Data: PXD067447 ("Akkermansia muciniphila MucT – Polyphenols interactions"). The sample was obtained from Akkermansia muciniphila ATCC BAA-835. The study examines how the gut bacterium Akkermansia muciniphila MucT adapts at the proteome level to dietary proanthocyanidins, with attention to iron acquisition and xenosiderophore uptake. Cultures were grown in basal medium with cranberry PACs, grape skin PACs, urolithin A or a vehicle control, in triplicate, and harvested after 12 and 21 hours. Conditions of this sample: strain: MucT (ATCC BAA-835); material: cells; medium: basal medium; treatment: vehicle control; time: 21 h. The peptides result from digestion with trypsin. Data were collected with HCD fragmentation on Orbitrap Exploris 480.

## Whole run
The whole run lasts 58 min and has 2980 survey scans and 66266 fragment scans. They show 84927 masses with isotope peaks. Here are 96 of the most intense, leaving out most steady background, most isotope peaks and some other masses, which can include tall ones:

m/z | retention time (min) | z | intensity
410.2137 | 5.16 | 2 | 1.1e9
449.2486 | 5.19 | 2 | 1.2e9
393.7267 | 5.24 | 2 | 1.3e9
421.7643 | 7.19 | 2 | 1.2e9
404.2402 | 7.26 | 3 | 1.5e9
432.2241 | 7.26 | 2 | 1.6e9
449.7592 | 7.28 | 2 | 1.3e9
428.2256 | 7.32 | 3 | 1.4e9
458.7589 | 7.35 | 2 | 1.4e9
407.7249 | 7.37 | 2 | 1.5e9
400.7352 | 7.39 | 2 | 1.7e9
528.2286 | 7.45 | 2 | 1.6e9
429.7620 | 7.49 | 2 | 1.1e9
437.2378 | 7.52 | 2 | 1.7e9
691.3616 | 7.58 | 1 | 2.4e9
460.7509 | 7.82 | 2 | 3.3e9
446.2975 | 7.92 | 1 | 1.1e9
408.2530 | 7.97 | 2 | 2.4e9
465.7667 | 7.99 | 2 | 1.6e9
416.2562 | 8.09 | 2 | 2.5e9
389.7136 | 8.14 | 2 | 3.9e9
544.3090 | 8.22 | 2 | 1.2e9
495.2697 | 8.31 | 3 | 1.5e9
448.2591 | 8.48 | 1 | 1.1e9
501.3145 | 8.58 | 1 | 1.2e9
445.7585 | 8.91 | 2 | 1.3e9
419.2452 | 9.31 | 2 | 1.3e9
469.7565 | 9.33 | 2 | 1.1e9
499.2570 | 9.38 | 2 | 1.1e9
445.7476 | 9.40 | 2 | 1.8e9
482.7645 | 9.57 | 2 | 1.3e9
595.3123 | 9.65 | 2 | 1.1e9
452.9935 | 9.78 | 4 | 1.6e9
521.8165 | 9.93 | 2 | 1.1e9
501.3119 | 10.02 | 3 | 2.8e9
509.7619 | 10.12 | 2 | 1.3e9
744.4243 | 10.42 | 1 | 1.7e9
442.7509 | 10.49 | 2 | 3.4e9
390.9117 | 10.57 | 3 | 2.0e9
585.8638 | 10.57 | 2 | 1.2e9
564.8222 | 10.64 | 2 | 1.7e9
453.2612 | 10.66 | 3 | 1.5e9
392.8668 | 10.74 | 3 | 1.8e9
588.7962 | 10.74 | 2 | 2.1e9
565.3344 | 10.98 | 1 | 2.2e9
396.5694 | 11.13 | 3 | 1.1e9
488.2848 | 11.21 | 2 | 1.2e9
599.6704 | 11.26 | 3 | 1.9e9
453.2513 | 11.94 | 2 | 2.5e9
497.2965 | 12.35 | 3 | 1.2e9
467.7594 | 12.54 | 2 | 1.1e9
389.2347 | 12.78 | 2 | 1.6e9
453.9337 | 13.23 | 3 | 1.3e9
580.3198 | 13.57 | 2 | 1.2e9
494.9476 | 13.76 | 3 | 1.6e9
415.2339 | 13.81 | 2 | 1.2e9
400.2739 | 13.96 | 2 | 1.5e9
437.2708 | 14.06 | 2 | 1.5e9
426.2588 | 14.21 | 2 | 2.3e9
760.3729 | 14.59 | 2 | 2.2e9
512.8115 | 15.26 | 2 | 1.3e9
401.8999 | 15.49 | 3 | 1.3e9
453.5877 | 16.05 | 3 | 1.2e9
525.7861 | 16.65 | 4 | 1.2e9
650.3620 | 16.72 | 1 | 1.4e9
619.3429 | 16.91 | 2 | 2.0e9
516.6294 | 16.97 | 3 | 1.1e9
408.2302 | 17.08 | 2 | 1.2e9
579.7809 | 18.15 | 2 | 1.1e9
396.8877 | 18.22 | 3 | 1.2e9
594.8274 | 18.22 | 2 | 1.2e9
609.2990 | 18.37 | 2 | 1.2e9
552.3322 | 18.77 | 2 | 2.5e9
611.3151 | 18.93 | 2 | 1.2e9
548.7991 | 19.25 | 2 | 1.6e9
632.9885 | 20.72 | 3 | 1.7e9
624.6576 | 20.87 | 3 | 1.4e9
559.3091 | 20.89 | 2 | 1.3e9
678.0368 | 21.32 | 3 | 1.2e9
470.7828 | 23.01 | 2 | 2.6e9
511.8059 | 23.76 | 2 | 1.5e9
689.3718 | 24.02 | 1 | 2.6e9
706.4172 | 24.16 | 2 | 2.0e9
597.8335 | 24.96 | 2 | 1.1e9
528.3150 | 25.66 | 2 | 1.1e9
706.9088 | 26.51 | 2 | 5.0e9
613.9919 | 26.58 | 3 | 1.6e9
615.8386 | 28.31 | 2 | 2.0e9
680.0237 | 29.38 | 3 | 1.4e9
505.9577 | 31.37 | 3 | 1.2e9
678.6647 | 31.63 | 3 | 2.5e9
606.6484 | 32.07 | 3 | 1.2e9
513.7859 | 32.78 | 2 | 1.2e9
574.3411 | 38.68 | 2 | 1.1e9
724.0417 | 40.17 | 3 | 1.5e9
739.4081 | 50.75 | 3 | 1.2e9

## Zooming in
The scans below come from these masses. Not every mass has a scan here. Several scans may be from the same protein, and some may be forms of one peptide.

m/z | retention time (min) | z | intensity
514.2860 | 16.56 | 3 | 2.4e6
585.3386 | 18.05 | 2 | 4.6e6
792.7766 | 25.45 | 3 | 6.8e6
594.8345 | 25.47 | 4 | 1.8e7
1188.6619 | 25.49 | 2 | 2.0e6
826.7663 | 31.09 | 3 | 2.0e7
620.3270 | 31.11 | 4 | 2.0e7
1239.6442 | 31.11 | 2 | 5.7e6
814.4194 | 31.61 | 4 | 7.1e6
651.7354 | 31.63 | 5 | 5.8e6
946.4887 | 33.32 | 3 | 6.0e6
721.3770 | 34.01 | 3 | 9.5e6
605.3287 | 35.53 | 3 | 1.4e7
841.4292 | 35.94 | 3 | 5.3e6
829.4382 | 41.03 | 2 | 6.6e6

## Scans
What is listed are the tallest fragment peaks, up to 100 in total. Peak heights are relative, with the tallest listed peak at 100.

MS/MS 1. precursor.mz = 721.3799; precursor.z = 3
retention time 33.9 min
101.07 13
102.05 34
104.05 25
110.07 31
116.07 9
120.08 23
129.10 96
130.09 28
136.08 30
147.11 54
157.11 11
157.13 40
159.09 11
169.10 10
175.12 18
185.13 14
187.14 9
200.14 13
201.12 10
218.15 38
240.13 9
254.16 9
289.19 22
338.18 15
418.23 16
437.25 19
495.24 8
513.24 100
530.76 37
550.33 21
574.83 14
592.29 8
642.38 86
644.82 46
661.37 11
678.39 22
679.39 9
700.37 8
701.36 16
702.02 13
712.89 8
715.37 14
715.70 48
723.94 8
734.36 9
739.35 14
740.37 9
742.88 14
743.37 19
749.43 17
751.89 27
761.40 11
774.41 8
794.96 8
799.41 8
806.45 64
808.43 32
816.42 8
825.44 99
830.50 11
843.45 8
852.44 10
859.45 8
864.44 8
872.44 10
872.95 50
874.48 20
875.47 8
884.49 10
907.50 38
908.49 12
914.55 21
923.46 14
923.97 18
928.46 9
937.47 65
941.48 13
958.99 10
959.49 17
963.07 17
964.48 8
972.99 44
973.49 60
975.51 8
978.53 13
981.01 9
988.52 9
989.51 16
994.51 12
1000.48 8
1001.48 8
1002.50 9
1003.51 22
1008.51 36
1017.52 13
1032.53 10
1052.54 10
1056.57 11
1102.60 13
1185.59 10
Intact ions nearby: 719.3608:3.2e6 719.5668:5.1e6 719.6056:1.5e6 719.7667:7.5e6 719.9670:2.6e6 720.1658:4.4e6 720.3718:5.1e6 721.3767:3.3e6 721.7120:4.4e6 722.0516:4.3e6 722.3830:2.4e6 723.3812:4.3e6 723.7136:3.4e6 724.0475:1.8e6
Rank 1: RPGSDLRYDLDITLEEAAK, probability 0.90
Interpreted peaks: b5 = 513.24 | y14++ = 825.44 | y1-H2O = 129.10 | b16++ = 937.47 | b17++ isotope = 973.49 | y1 = 147.11 | b15++ = 872.95 | parent-NH3+++ = 715.70 | b11++ = 644.82 | b17++ = 972.99 | y2 = 218.15 | b9++ = 530.76 | b18++ = 1008.51 | imm(E) = 102.05 | b14++ = 808.43 | imm(Y) = 136.08 | y1-NH3 = 130.09 | b13++ = 751.89 | y3 = 289.19 | y18++ = 1003.51 | y8 = 874.48 | b13-NH3++ = 743.37 | b12++ = 701.36 | y4 = 418.23 | y9 = 989.51 | b13-H2O++ = 742.88 | parent-H2O+++ = 715.37 | y10 = 1102.60 | y2-H2O = 200.14 | y18-H2O++ = 994.51 | y7 = 761.40 | y2-NH3 = 201.12 | b8-NH3 = 928.46 | b2 = 254.16 | b15-NH3++ = 864.44 | b14-H2O++ = 799.41 | b17-NH3++ = 964.48

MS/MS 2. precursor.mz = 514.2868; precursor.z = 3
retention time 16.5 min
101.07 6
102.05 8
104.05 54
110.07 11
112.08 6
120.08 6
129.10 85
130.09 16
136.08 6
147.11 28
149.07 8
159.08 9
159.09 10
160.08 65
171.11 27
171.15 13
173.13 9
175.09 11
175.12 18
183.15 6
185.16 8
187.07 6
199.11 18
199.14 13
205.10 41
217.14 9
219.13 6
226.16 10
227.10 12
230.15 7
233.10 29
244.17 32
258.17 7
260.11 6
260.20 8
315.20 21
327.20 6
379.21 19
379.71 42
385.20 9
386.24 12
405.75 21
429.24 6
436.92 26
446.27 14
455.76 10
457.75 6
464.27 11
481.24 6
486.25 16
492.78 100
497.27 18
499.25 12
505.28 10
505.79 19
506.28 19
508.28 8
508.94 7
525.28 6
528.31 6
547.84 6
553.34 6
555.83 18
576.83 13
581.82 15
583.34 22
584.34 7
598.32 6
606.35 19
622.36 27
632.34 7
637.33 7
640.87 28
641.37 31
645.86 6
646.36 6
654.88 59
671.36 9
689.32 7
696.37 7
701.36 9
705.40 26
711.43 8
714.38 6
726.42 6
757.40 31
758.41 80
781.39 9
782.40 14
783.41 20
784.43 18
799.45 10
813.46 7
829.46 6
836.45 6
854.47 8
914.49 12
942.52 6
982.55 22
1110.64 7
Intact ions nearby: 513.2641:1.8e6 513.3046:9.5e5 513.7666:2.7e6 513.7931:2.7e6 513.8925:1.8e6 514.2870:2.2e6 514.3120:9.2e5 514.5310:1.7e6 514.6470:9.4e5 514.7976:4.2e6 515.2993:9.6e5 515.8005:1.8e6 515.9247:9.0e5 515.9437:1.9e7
Rank 1: MTPTKGDVKHWLK, probability 0.90
Interpreted peaks: y1-H2O = 129.10 | y11++ = 654.88 | imm(M) = 104.05 | a2 = 205.10 | b2 = 233.10 | y1 = 147.11 | y11+++ = 436.92 | y12++ = 705.40 | y8 = 982.55 | y6++ = 405.75 | y10++ = 606.35 | y9++ = 555.83 | y1-NH3 = 130.09 | y3 = 446.27 | internal PTKGD = 499.25 | imm(H) = 110.07 | imm(W) = 159.09 | y5 = 711.43 | y2 = 260.20 | parent-H2O+++ = 508.28 | y9 = 1110.64 | internal PTKGDV = 598.32 | y11-NH3++ = 646.36 | internal PTK = 327.20 | y11-H2O++ = 645.86

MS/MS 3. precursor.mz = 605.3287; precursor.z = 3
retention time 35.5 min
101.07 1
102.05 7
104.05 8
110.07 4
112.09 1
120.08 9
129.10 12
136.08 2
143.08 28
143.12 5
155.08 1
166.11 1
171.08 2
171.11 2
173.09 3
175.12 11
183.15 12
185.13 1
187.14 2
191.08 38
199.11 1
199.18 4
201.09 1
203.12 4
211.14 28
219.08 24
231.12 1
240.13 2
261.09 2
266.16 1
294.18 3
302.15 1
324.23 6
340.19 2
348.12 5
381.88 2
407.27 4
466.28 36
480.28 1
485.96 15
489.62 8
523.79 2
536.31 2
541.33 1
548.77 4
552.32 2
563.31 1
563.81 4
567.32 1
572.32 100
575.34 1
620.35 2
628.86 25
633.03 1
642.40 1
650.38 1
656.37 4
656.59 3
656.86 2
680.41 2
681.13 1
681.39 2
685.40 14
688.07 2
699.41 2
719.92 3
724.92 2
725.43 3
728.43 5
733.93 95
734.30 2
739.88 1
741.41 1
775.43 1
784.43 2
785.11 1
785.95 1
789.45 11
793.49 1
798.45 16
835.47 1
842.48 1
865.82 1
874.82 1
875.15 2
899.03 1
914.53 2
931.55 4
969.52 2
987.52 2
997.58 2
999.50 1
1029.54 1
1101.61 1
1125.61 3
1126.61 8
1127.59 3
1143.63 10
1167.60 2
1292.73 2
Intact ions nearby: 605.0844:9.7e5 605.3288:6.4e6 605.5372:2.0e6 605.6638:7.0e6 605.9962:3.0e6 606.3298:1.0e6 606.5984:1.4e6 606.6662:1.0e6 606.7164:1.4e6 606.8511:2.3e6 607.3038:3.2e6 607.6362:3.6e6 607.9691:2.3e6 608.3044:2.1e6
Rank 1: SMEPLIPDGSLVIMRR, probability 0.99
Interpreted peaks: y10++ = 572.32 | y13++ = 733.93 | a2 = 191.08 | y8++ = 466.28 | internal PL = 211.14 | y11++ = 628.86 | b2 = 219.08 | y14++ = 798.45 | y12++ = 685.40 | internal PL-CO = 183.15 | y14-H2O++ = 789.45 | y1 = 175.12 | y10 = 1143.63 | y13+++ = 489.62 | y10-NH3 = 1126.61 | imm(M) = 104.05 | imm(E) = 102.05 | internal PLI = 324.23 | b3 = 348.12 | y8 = 931.55 | y10-NH3++ = 563.81 | y13-H2O++ isotope = 725.43 | internal ME = 261.09 | internal PLIPD = 536.31 | y9++ = 523.79 | y13-H2O++ = 724.92 | internal EPL = 340.19 | y11-NH3++ = 620.35 | y8-NH3 = 914.53 | y10-H2O++ = 563.31 | y2++ = 166.11 | y4 = 575.34 | imm(R-NH3) = 112.09

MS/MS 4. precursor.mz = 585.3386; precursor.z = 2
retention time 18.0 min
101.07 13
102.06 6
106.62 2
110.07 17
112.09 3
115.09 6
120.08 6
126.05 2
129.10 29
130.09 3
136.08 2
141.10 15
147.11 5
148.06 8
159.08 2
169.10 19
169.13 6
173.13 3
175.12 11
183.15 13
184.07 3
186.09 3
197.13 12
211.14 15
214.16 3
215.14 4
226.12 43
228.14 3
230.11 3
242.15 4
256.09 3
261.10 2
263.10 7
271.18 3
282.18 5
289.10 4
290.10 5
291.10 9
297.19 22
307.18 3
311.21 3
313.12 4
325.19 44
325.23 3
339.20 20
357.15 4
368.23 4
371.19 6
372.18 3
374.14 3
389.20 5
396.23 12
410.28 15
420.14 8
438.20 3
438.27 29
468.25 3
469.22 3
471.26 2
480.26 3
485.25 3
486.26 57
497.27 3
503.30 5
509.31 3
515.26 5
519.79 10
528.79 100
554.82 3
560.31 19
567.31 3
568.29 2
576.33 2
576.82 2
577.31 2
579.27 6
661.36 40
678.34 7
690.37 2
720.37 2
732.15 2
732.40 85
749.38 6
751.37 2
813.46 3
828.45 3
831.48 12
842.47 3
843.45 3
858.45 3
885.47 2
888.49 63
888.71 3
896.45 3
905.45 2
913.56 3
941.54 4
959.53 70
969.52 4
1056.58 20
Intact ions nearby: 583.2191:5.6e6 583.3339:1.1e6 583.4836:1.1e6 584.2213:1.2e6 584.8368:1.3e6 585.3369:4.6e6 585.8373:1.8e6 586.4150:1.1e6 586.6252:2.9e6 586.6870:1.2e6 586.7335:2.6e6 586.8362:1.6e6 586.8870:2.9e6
Rank 1: IPAGVATGSQLR, probability 0.99
Interpreted peaks: y11++ = 528.79 | y7 = 732.40 | y10 = 959.53 | y9 = 888.49 | internal PAGV = 325.19 | internal PAG = 226.12 | y6 = 661.36 | b5 = 438.27 | y11 = 1056.58 | b4 = 339.20 | y5 = 560.31 | internal PA = 169.10 | a5 = 410.28 | internal PA-CO = 141.10 | b2 = 211.14 | imm(Q) = 101.07 | a2 = 183.15 | y8 = 831.48 | internal PAGVA = 396.23 | y1 = 175.12 | y11-H2O++ = 519.79 | b3 = 282.18 | y4 = 503.30 | internal QL = 242.15 | b6 = 509.31 | internal AGV = 228.14 | internal PAGVAT = 497.27 | a4 = 311.21 | internal ATG = 230.11 | y10++ = 480.26 | imm(R-NH3) = 112.09 | y2-NH3 = 271.18 | internal QL-CO = 214.16 | y8-H2O = 813.46 | internal TG = 159.08 | parent-NH3++ = 576.82 | parent-H2O++ = 576.33

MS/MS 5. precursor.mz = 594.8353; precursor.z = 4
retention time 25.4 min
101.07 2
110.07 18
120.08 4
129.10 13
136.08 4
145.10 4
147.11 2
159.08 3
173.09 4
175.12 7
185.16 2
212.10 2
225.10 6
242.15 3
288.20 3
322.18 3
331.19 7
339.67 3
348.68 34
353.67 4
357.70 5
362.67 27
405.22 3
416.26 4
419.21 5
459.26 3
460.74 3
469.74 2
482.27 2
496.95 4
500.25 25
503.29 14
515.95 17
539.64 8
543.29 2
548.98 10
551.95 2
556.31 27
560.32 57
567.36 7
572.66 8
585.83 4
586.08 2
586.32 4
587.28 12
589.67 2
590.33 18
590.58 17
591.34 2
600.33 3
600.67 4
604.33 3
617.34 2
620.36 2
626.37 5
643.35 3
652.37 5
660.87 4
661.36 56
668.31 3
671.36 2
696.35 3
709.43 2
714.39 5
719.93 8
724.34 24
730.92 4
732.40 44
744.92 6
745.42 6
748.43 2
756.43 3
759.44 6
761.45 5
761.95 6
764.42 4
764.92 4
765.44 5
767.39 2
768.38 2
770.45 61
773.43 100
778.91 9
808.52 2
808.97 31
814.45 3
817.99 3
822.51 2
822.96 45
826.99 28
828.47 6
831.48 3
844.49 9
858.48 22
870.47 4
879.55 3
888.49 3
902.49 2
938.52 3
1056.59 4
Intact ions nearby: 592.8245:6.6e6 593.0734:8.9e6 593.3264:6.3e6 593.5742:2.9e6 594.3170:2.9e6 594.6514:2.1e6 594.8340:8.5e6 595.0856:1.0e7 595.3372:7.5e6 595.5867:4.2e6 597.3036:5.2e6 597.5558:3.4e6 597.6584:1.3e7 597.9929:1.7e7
Compared with scan 4, this peptide measures about 1206.65 Da heavier. Shared peaks include that scan's y1, y4, y5, y6, y7 and y9.
Rank 1: VREDSHITIRIPAGVATGSQLR, probability 0.99
Interpreted peaks: b14++ = 773.43 | y15++ = 770.45 | y5 = 560.32 | y6 = 661.36 | b15++ = 822.96 | y7 = 732.40 | y16++ = 826.99 | b6++ = 362.67 | b4 = 500.25 | b6 = 724.34 | b16++ = 858.48 | parent-H2O++++ = 590.33 | imm(H) = 110.07 | b14+++ = 515.95 | parent-NH3++++ = 590.58 | y4 = 503.29 | b5 = 587.28 | b15+++ = 548.98 | y14++ = 719.93 | b16+++ = 572.66 | y1 = 175.12 | y6++ = 331.19 | b13++ isotope = 745.42 | b13++ = 744.92 | y15-H2O++ isotope = 761.95 | internal SH = 225.10 | y18+++ = 626.37 | y15-H2O++ = 761.45 | y7-H2O++ = 357.70 | b7++ = 419.21 | y7-H2O = 714.39 | b2-NH3++ = 120.08 | b14-NH3++ = 764.92 | internal AT-CO = 145.10 | b14-H2O++ = 764.42 | internal AT = 173.09 | y3 = 416.26 | b11++ = 660.87 | b6-H2O++ = 353.67 | b13+++ = 496.95 | y9 = 888.49 | b10++ = 604.33 | y6-H2O++ = 322.18 | y16-H2O++ = 817.99 | a6 = 696.35 | y2 = 288.20 | internal QL = 242.15 | y6-H2O = 643.35 | internal TG = 159.08 | b8-H2O++ = 460.74 | b8++ = 469.74 | imm(Q) = 101.07 | y5-NH3 = 543.29

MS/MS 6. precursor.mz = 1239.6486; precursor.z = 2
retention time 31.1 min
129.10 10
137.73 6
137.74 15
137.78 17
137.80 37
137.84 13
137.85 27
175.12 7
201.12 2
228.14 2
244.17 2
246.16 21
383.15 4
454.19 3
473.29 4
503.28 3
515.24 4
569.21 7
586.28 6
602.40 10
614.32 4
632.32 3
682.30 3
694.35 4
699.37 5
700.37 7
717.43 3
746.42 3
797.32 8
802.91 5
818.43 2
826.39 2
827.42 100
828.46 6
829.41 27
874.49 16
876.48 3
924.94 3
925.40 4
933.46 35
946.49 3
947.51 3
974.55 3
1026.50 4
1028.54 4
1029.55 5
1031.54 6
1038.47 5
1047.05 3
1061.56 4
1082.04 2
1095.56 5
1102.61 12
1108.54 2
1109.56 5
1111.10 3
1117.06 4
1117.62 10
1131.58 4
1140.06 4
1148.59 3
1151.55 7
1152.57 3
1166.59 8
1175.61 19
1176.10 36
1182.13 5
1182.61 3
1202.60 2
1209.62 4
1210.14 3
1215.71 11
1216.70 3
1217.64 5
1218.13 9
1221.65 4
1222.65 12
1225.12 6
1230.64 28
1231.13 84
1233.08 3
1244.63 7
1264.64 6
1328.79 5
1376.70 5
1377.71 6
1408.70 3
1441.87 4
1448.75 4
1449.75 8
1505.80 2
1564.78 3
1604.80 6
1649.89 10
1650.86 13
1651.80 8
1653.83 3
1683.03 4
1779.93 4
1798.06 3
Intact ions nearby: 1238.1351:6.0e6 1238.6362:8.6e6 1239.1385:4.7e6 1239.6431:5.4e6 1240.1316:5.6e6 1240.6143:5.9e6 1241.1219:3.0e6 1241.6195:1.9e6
Against scan 1, this peptide measures about 316.16 Da heavier. The peaks in common include scan 1's y8 and y10. Moved by the same mass, divided by the ion's charge: that scan's b5 to 829.41 (b8 here), b11++ to 802.91 (b14++ here), b16++ to 1095.56 (b19++ here), b18++ to 1166.59 (b21++ here).
Rank 1: STKRPGSDLRYDLDITLEEAAK, probability 0.90
Interpreted peaks: parent-NH3++ = 1231.13 | parent-H2O++ = 1230.64 | b8 = 829.41 | y8 = 874.49 | y10 = 1102.61 | y14 = 1649.89 | y1-H2O = 129.10 | b21++ = 1166.59 | b11-NH3 = 1244.63 | b14 = 1604.80 | b14++ = 802.91 | b19++ = 1095.56 | b12 = 1376.70 | y11 = 1217.64 | b4 = 473.29 | y2-NH3 = 201.12
Probably co-isolated: DAAKEALKSNPELYAEIEEQVK/2 at m/z 1238.14, with b5 = 515.24 | b6 = 586.28 | b7 = 699.37 | b10 = 1028.54 | y10 = 1221.65

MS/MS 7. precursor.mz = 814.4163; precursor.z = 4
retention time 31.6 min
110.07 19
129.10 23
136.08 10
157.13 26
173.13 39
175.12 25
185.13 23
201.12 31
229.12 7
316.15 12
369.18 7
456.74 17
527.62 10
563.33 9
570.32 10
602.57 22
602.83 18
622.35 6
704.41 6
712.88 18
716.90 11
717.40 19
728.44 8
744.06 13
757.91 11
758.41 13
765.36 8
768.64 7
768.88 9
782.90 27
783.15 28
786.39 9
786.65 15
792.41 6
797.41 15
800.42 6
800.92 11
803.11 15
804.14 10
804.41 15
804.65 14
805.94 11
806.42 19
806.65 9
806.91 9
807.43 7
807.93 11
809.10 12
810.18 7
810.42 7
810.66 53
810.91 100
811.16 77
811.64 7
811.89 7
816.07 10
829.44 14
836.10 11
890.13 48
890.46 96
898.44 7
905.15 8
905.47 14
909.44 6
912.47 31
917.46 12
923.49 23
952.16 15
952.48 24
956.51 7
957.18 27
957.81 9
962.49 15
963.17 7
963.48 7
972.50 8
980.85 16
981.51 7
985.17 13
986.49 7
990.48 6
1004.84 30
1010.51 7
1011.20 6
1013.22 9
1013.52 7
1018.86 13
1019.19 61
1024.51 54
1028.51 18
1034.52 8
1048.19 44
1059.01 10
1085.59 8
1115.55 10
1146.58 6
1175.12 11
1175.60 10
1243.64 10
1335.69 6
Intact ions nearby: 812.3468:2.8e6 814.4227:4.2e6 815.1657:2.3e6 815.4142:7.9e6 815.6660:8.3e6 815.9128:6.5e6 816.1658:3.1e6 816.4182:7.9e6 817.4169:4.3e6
Rank 1: IAGEGDAGVHGGPTGDLHVFIDVKPHDIFQR, probability 0.60; else something else, probability 0.40
Interpreted peaks: y7 = 912.47 | a2 = 157.13 | y1 = 175.12 | b2 = 185.13 | imm(H) = 110.07 | y7++ = 456.74 | y6-H2O = 797.41 | y12++ isotope = 758.41 | y13++ isotope = 807.93 | y12++ = 757.91 | y9++ = 570.32 | y4 = 563.33 | y16-NH3++ = 981.51 | y13++ = 807.43

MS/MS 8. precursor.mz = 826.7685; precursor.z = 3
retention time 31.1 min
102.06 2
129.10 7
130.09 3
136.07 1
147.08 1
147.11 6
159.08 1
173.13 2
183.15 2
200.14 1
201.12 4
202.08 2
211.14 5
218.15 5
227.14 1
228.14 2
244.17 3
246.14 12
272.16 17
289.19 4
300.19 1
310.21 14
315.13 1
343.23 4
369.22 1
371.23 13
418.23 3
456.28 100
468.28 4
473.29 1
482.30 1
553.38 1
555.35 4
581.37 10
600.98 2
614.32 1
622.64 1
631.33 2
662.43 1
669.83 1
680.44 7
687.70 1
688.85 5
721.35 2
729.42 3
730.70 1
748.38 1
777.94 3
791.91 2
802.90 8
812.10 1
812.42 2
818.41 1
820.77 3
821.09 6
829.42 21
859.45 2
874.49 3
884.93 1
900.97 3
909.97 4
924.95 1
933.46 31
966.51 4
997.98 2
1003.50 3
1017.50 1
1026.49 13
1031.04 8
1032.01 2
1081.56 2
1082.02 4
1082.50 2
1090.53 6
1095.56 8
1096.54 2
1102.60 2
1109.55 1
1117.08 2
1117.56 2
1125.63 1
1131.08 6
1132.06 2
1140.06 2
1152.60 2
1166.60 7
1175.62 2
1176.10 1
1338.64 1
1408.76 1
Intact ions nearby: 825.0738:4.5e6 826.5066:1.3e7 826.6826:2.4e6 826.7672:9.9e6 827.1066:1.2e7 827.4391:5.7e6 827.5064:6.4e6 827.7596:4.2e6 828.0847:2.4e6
The same neutral mass as scan 6, in a different charge state and at about the same time. The peaks in common include that scan's b4, b8, b14++, b19++, b21++, y8 and y10.
Rank 1: STKRPGSDLRYDLDITLEEAAK, probability 0.99
Interpreted peaks: b8 = 829.42 | y3-NH3 = 272.16 | b19++ = 1095.56 | b18++ = 1031.04 | b14++ = 802.90 | b21++ = 1166.60 | y1-H2O = 129.10 | y1 = 147.11 | b20++ = 1131.08 | parent-NH3+++ = 821.09 | b12++ = 688.85 | y2 = 218.15 | y2-NH3 = 201.12 | b16++ = 909.97 | b17++ = 966.51 | y3 = 289.19 | parent-H2O+++ = 820.77 | b16-H2O++ = 900.97 | y4 = 418.23 | y8 = 874.49 | y18++ = 1003.50 | y1-NH3 = 130.09 | b15++ = 859.45 | imm(E) = 102.06 | y10 = 1102.60 | y19++ = 1081.56 | b11++ = 631.33 | b4 = 473.29 | imm(Y) = 136.07 | y2-H2O = 200.14

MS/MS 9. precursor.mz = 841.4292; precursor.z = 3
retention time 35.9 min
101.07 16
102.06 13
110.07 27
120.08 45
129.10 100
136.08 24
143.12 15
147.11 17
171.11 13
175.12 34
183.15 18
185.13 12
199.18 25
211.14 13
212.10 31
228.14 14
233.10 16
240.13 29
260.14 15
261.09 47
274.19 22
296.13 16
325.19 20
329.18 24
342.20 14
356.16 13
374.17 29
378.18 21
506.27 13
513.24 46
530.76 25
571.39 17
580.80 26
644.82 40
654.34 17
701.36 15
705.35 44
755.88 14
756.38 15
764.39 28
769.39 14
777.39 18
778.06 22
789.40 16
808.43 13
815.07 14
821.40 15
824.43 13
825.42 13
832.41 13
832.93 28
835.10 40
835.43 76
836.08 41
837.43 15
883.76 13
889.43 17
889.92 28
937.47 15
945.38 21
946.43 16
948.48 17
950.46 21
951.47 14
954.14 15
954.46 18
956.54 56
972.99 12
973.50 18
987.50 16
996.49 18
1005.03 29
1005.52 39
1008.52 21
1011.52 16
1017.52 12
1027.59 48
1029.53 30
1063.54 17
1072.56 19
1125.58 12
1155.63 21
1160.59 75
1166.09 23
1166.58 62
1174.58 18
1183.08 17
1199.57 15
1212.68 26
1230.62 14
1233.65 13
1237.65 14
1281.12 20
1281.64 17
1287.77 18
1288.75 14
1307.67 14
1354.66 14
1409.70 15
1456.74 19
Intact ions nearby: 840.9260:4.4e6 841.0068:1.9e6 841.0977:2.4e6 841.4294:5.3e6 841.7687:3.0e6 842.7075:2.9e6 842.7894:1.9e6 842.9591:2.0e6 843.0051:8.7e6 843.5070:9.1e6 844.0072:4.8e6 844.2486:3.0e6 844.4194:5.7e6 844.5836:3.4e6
Rank 1: RPGSDLRYDLDITLEEAAKGCAK as its M+1 isotope, probability 0.98
Interpreted peaks: y1-H2O = 129.10 | parent-NH3+++ = 835.43 | b5 = 513.24 | parent-H2O+++ = 835.10 | b11++ = 644.82 | y18++ = 1005.03 | b9++ = 530.76 | imm(Y) = 136.08 | y4 = 378.18 | b18++ = 1008.52 | b19++ = 1072.56 | b17++ isotope = 973.50 | y8 = 777.39 | y22-NH3++ = 1174.58 | y17++ = 948.48 | y22++ = 1183.08 | y1 = 147.11 | b19-H2O++ = 1063.54 | b12++ = 701.36 | b16++ = 937.47 | internal LDI = 342.20 | y5 = 506.27 | y12 = 1233.65 | imm(E) = 102.06 | b14++ = 808.43 | b17++ = 972.99

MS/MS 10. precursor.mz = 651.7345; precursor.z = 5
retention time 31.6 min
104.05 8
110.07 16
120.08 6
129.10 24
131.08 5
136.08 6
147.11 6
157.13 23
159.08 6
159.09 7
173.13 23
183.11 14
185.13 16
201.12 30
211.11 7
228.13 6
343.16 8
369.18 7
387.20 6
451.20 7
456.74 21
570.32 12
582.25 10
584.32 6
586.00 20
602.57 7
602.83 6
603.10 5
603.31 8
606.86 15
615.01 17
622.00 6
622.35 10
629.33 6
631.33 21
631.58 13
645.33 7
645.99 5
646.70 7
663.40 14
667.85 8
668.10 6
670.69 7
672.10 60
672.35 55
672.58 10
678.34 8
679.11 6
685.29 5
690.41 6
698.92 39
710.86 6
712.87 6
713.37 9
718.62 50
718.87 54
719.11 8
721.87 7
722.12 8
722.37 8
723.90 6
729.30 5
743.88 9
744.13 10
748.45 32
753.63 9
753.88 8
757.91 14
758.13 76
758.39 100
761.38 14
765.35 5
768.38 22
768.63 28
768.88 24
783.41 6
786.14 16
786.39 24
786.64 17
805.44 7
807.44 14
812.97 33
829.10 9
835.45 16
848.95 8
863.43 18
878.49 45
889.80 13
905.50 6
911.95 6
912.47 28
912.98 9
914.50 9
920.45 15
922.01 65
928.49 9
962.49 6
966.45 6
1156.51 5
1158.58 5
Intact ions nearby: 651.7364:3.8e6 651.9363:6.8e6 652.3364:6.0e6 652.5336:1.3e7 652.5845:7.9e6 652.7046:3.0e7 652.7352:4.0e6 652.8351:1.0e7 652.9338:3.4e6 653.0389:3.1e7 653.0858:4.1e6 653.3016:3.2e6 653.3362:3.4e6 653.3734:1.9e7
Rank 1: IAGEGDAGVHGGPTGDLHVFIDVKPHDIFQR, probability 0.90
Interpreted peaks: y7 = 912.47 | a2 = 157.13 | y7++ = 456.74 | imm(H) = 110.07 | b2 = 185.13 | y12++ = 757.91 | y13++ = 807.44 | y9++ = 570.32 | y22+++ = 829.10 | y14+++ = 584.32 | y15+++ = 622.00 | y21+++ = 783.41 | imm(F) = 120.08

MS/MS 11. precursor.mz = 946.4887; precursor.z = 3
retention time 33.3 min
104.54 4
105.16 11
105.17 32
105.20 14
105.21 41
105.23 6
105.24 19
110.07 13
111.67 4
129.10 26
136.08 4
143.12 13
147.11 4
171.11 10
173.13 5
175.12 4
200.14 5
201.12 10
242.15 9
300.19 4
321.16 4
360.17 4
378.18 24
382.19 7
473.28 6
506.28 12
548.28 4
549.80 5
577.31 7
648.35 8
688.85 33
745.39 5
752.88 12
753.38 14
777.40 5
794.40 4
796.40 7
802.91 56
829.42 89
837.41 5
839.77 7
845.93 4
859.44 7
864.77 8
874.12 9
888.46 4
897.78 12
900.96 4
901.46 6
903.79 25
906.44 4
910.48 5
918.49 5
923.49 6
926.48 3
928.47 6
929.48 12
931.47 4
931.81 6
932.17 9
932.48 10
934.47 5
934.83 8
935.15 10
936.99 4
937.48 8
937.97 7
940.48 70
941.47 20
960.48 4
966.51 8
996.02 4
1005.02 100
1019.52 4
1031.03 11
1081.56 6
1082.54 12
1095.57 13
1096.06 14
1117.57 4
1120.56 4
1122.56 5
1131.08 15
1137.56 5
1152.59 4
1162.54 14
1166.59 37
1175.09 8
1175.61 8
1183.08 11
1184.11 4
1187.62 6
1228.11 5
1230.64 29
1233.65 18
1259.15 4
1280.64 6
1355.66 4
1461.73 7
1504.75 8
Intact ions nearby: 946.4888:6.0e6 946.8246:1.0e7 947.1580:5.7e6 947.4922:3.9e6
Relative to scan 8, the neutral mass is about 359.16 Da heavier. The peaks in common include scan 8's b14++, b15++, b17++, b18++, b19++, b20++, b21++ and y1. Shifted by that mass, divided by the ion's charge: that scan's y2 to 577.31 (y6 here), y3 to 648.35 (y7 here), y4 to 777.40 (y8 here), y8 to 1233.65 (y12 here), y18++ to 1183.08 (y22++ here).
Rank 1: STKRPGSDLRYDLDITLEEAAKGCAK, probability 0.99
Interpreted peaks: y18++ = 1005.02 | b8 = 829.42 | parent-H2O+++ = 940.48 | b14++ = 802.91 | b21++ = 1166.59 | b12++ = 688.85 | b22++ = 1230.64 | y1-H2O = 129.10 | y4 = 378.18 | y12 = 1233.65 | b20++ = 1131.08 | b19++ = 1095.57 | y5 = 506.28 | y22++ = 1183.08 | b18++ = 1031.03 | y2-NH3 = 201.12 | b17++ = 966.51 | y7 = 648.35 | y6 = 577.31 | b15++ = 859.44 | b10-NH3 = 1081.56 | b4 = 473.28 | b16-NH3++ = 901.46 | b13++ = 745.39 | y8 = 777.40 | b10++ = 549.80 | b20-NH3++ = 1122.56 | y2-H2O = 200.14 | y18-H2O++ = 996.02 | internal DLRY = 548.28 | y4-H2O = 360.17 | y10 = 1019.52 | b14-NH3++ = 794.40 | imm(Y) = 136.08 | y1 = 147.11 | y3 = 321.16 | b23++ = 1259.15 | y11 = 1120.56 | y9 = 906.44 | b16-H2O++ = 900.96

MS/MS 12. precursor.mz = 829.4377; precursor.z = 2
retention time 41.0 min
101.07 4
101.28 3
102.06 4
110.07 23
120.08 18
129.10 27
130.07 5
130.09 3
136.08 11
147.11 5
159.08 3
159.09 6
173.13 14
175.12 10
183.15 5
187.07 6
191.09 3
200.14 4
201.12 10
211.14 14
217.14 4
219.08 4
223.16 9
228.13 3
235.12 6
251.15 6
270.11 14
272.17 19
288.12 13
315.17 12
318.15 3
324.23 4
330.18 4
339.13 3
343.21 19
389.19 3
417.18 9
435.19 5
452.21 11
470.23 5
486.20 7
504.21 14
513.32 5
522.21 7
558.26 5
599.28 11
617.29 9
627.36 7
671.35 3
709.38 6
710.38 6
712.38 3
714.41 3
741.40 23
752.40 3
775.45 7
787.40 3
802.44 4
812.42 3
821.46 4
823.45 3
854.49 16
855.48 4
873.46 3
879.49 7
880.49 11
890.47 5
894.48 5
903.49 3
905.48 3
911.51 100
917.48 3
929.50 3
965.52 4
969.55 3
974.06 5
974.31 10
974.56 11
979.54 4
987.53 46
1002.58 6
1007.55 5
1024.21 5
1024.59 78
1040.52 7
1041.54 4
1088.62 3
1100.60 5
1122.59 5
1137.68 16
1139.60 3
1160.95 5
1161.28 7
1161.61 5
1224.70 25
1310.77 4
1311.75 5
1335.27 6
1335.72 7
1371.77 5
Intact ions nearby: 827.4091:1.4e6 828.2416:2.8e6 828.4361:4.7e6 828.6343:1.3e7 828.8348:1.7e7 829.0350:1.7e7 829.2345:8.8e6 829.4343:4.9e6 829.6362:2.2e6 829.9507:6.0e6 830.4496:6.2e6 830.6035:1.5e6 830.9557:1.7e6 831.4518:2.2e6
Relative to scan 3, this peptide measures about 156.10 Da lighter. Shared peaks include that scan's b2 and y1. Moved by the same mass: scan 3's y8 to 775.45 (y7 here), y10 to 987.53 (y9 here).
Rank 1: SMEPLIPDGSLVIMR, probability 0.90
Interpreted peaks: y9 = 987.53 | y1 = 175.12 | y7 = 775.45 | y8 = 890.47 | b5 = 558.26 | y10 = 1100.60 | y12 = 1310.77 | b2 = 219.08 | imm(E) = 102.06 | a2 = 191.09 | y8-NH3 = 873.46 | b6 = 671.35

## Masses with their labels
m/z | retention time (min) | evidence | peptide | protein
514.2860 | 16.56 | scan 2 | MTPTKGDVKHWLK | Peptidase S24 and S26 domain protein (B2UMQ6)
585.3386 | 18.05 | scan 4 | IPAGVATGSQLR | dnaJ
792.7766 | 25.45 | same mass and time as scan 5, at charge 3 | VREDSHITIRIPAGVATGSQLR | dnaJ
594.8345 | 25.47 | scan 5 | VREDSHITIRIPAGVATGSQLR | dnaJ
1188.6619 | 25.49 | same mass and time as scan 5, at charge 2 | VREDSHITIRIPAGVATGSQLR | dnaJ
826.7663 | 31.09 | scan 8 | STKRPGSDLRYDLDITLEEAAK | dnaJ
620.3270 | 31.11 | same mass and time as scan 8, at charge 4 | STKRPGSDLRYDLDITLEEAAK | dnaJ
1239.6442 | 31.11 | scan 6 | STKRPGSDLRYDLDITLEEAAK | dnaJ
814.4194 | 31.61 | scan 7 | IAGEGDAGVHGGPTGDLHVFIDVKPHDIFQR (uncertain) | dnaJ, if the peptide is right
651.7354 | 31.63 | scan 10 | IAGEGDAGVHGGPTGDLHVFIDVKPHDIFQR | dnaJ
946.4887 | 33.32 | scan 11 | STKRPGSDLRYDLDITLEEAAKGCAK | dnaJ
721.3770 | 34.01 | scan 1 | RPGSDLRYDLDITLEEAAK | dnaJ
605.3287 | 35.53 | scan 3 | SMEPLIPDGSLVIMRR | Peptidase S24 and S26 domain protein (B2UMQ6)
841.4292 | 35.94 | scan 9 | RPGSDLRYDLDITLEEAAKGCAK as its M+1 isotope | dnaJ
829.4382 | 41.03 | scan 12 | SMEPLIPDGSLVIMR | Peptidase S24 and S26 domain protein (B2UMQ6)

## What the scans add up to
- Scans 1, 4, 5, 6, 8, 9, 10 and 11: 7 peptides of Chaperone protein DnaJ (dnaJ, B2UL09). These scans cover residues 122-147 and 220-272 of its 385 residues. Scan 7 may belong here too.
- Scans 2, 3 and 12: 3 peptides of Peptidase S24 and S26 domain protein (Amuc_1794, B2UMQ6). These scans cover residues 1-13 and 180-195 of its 268 residues.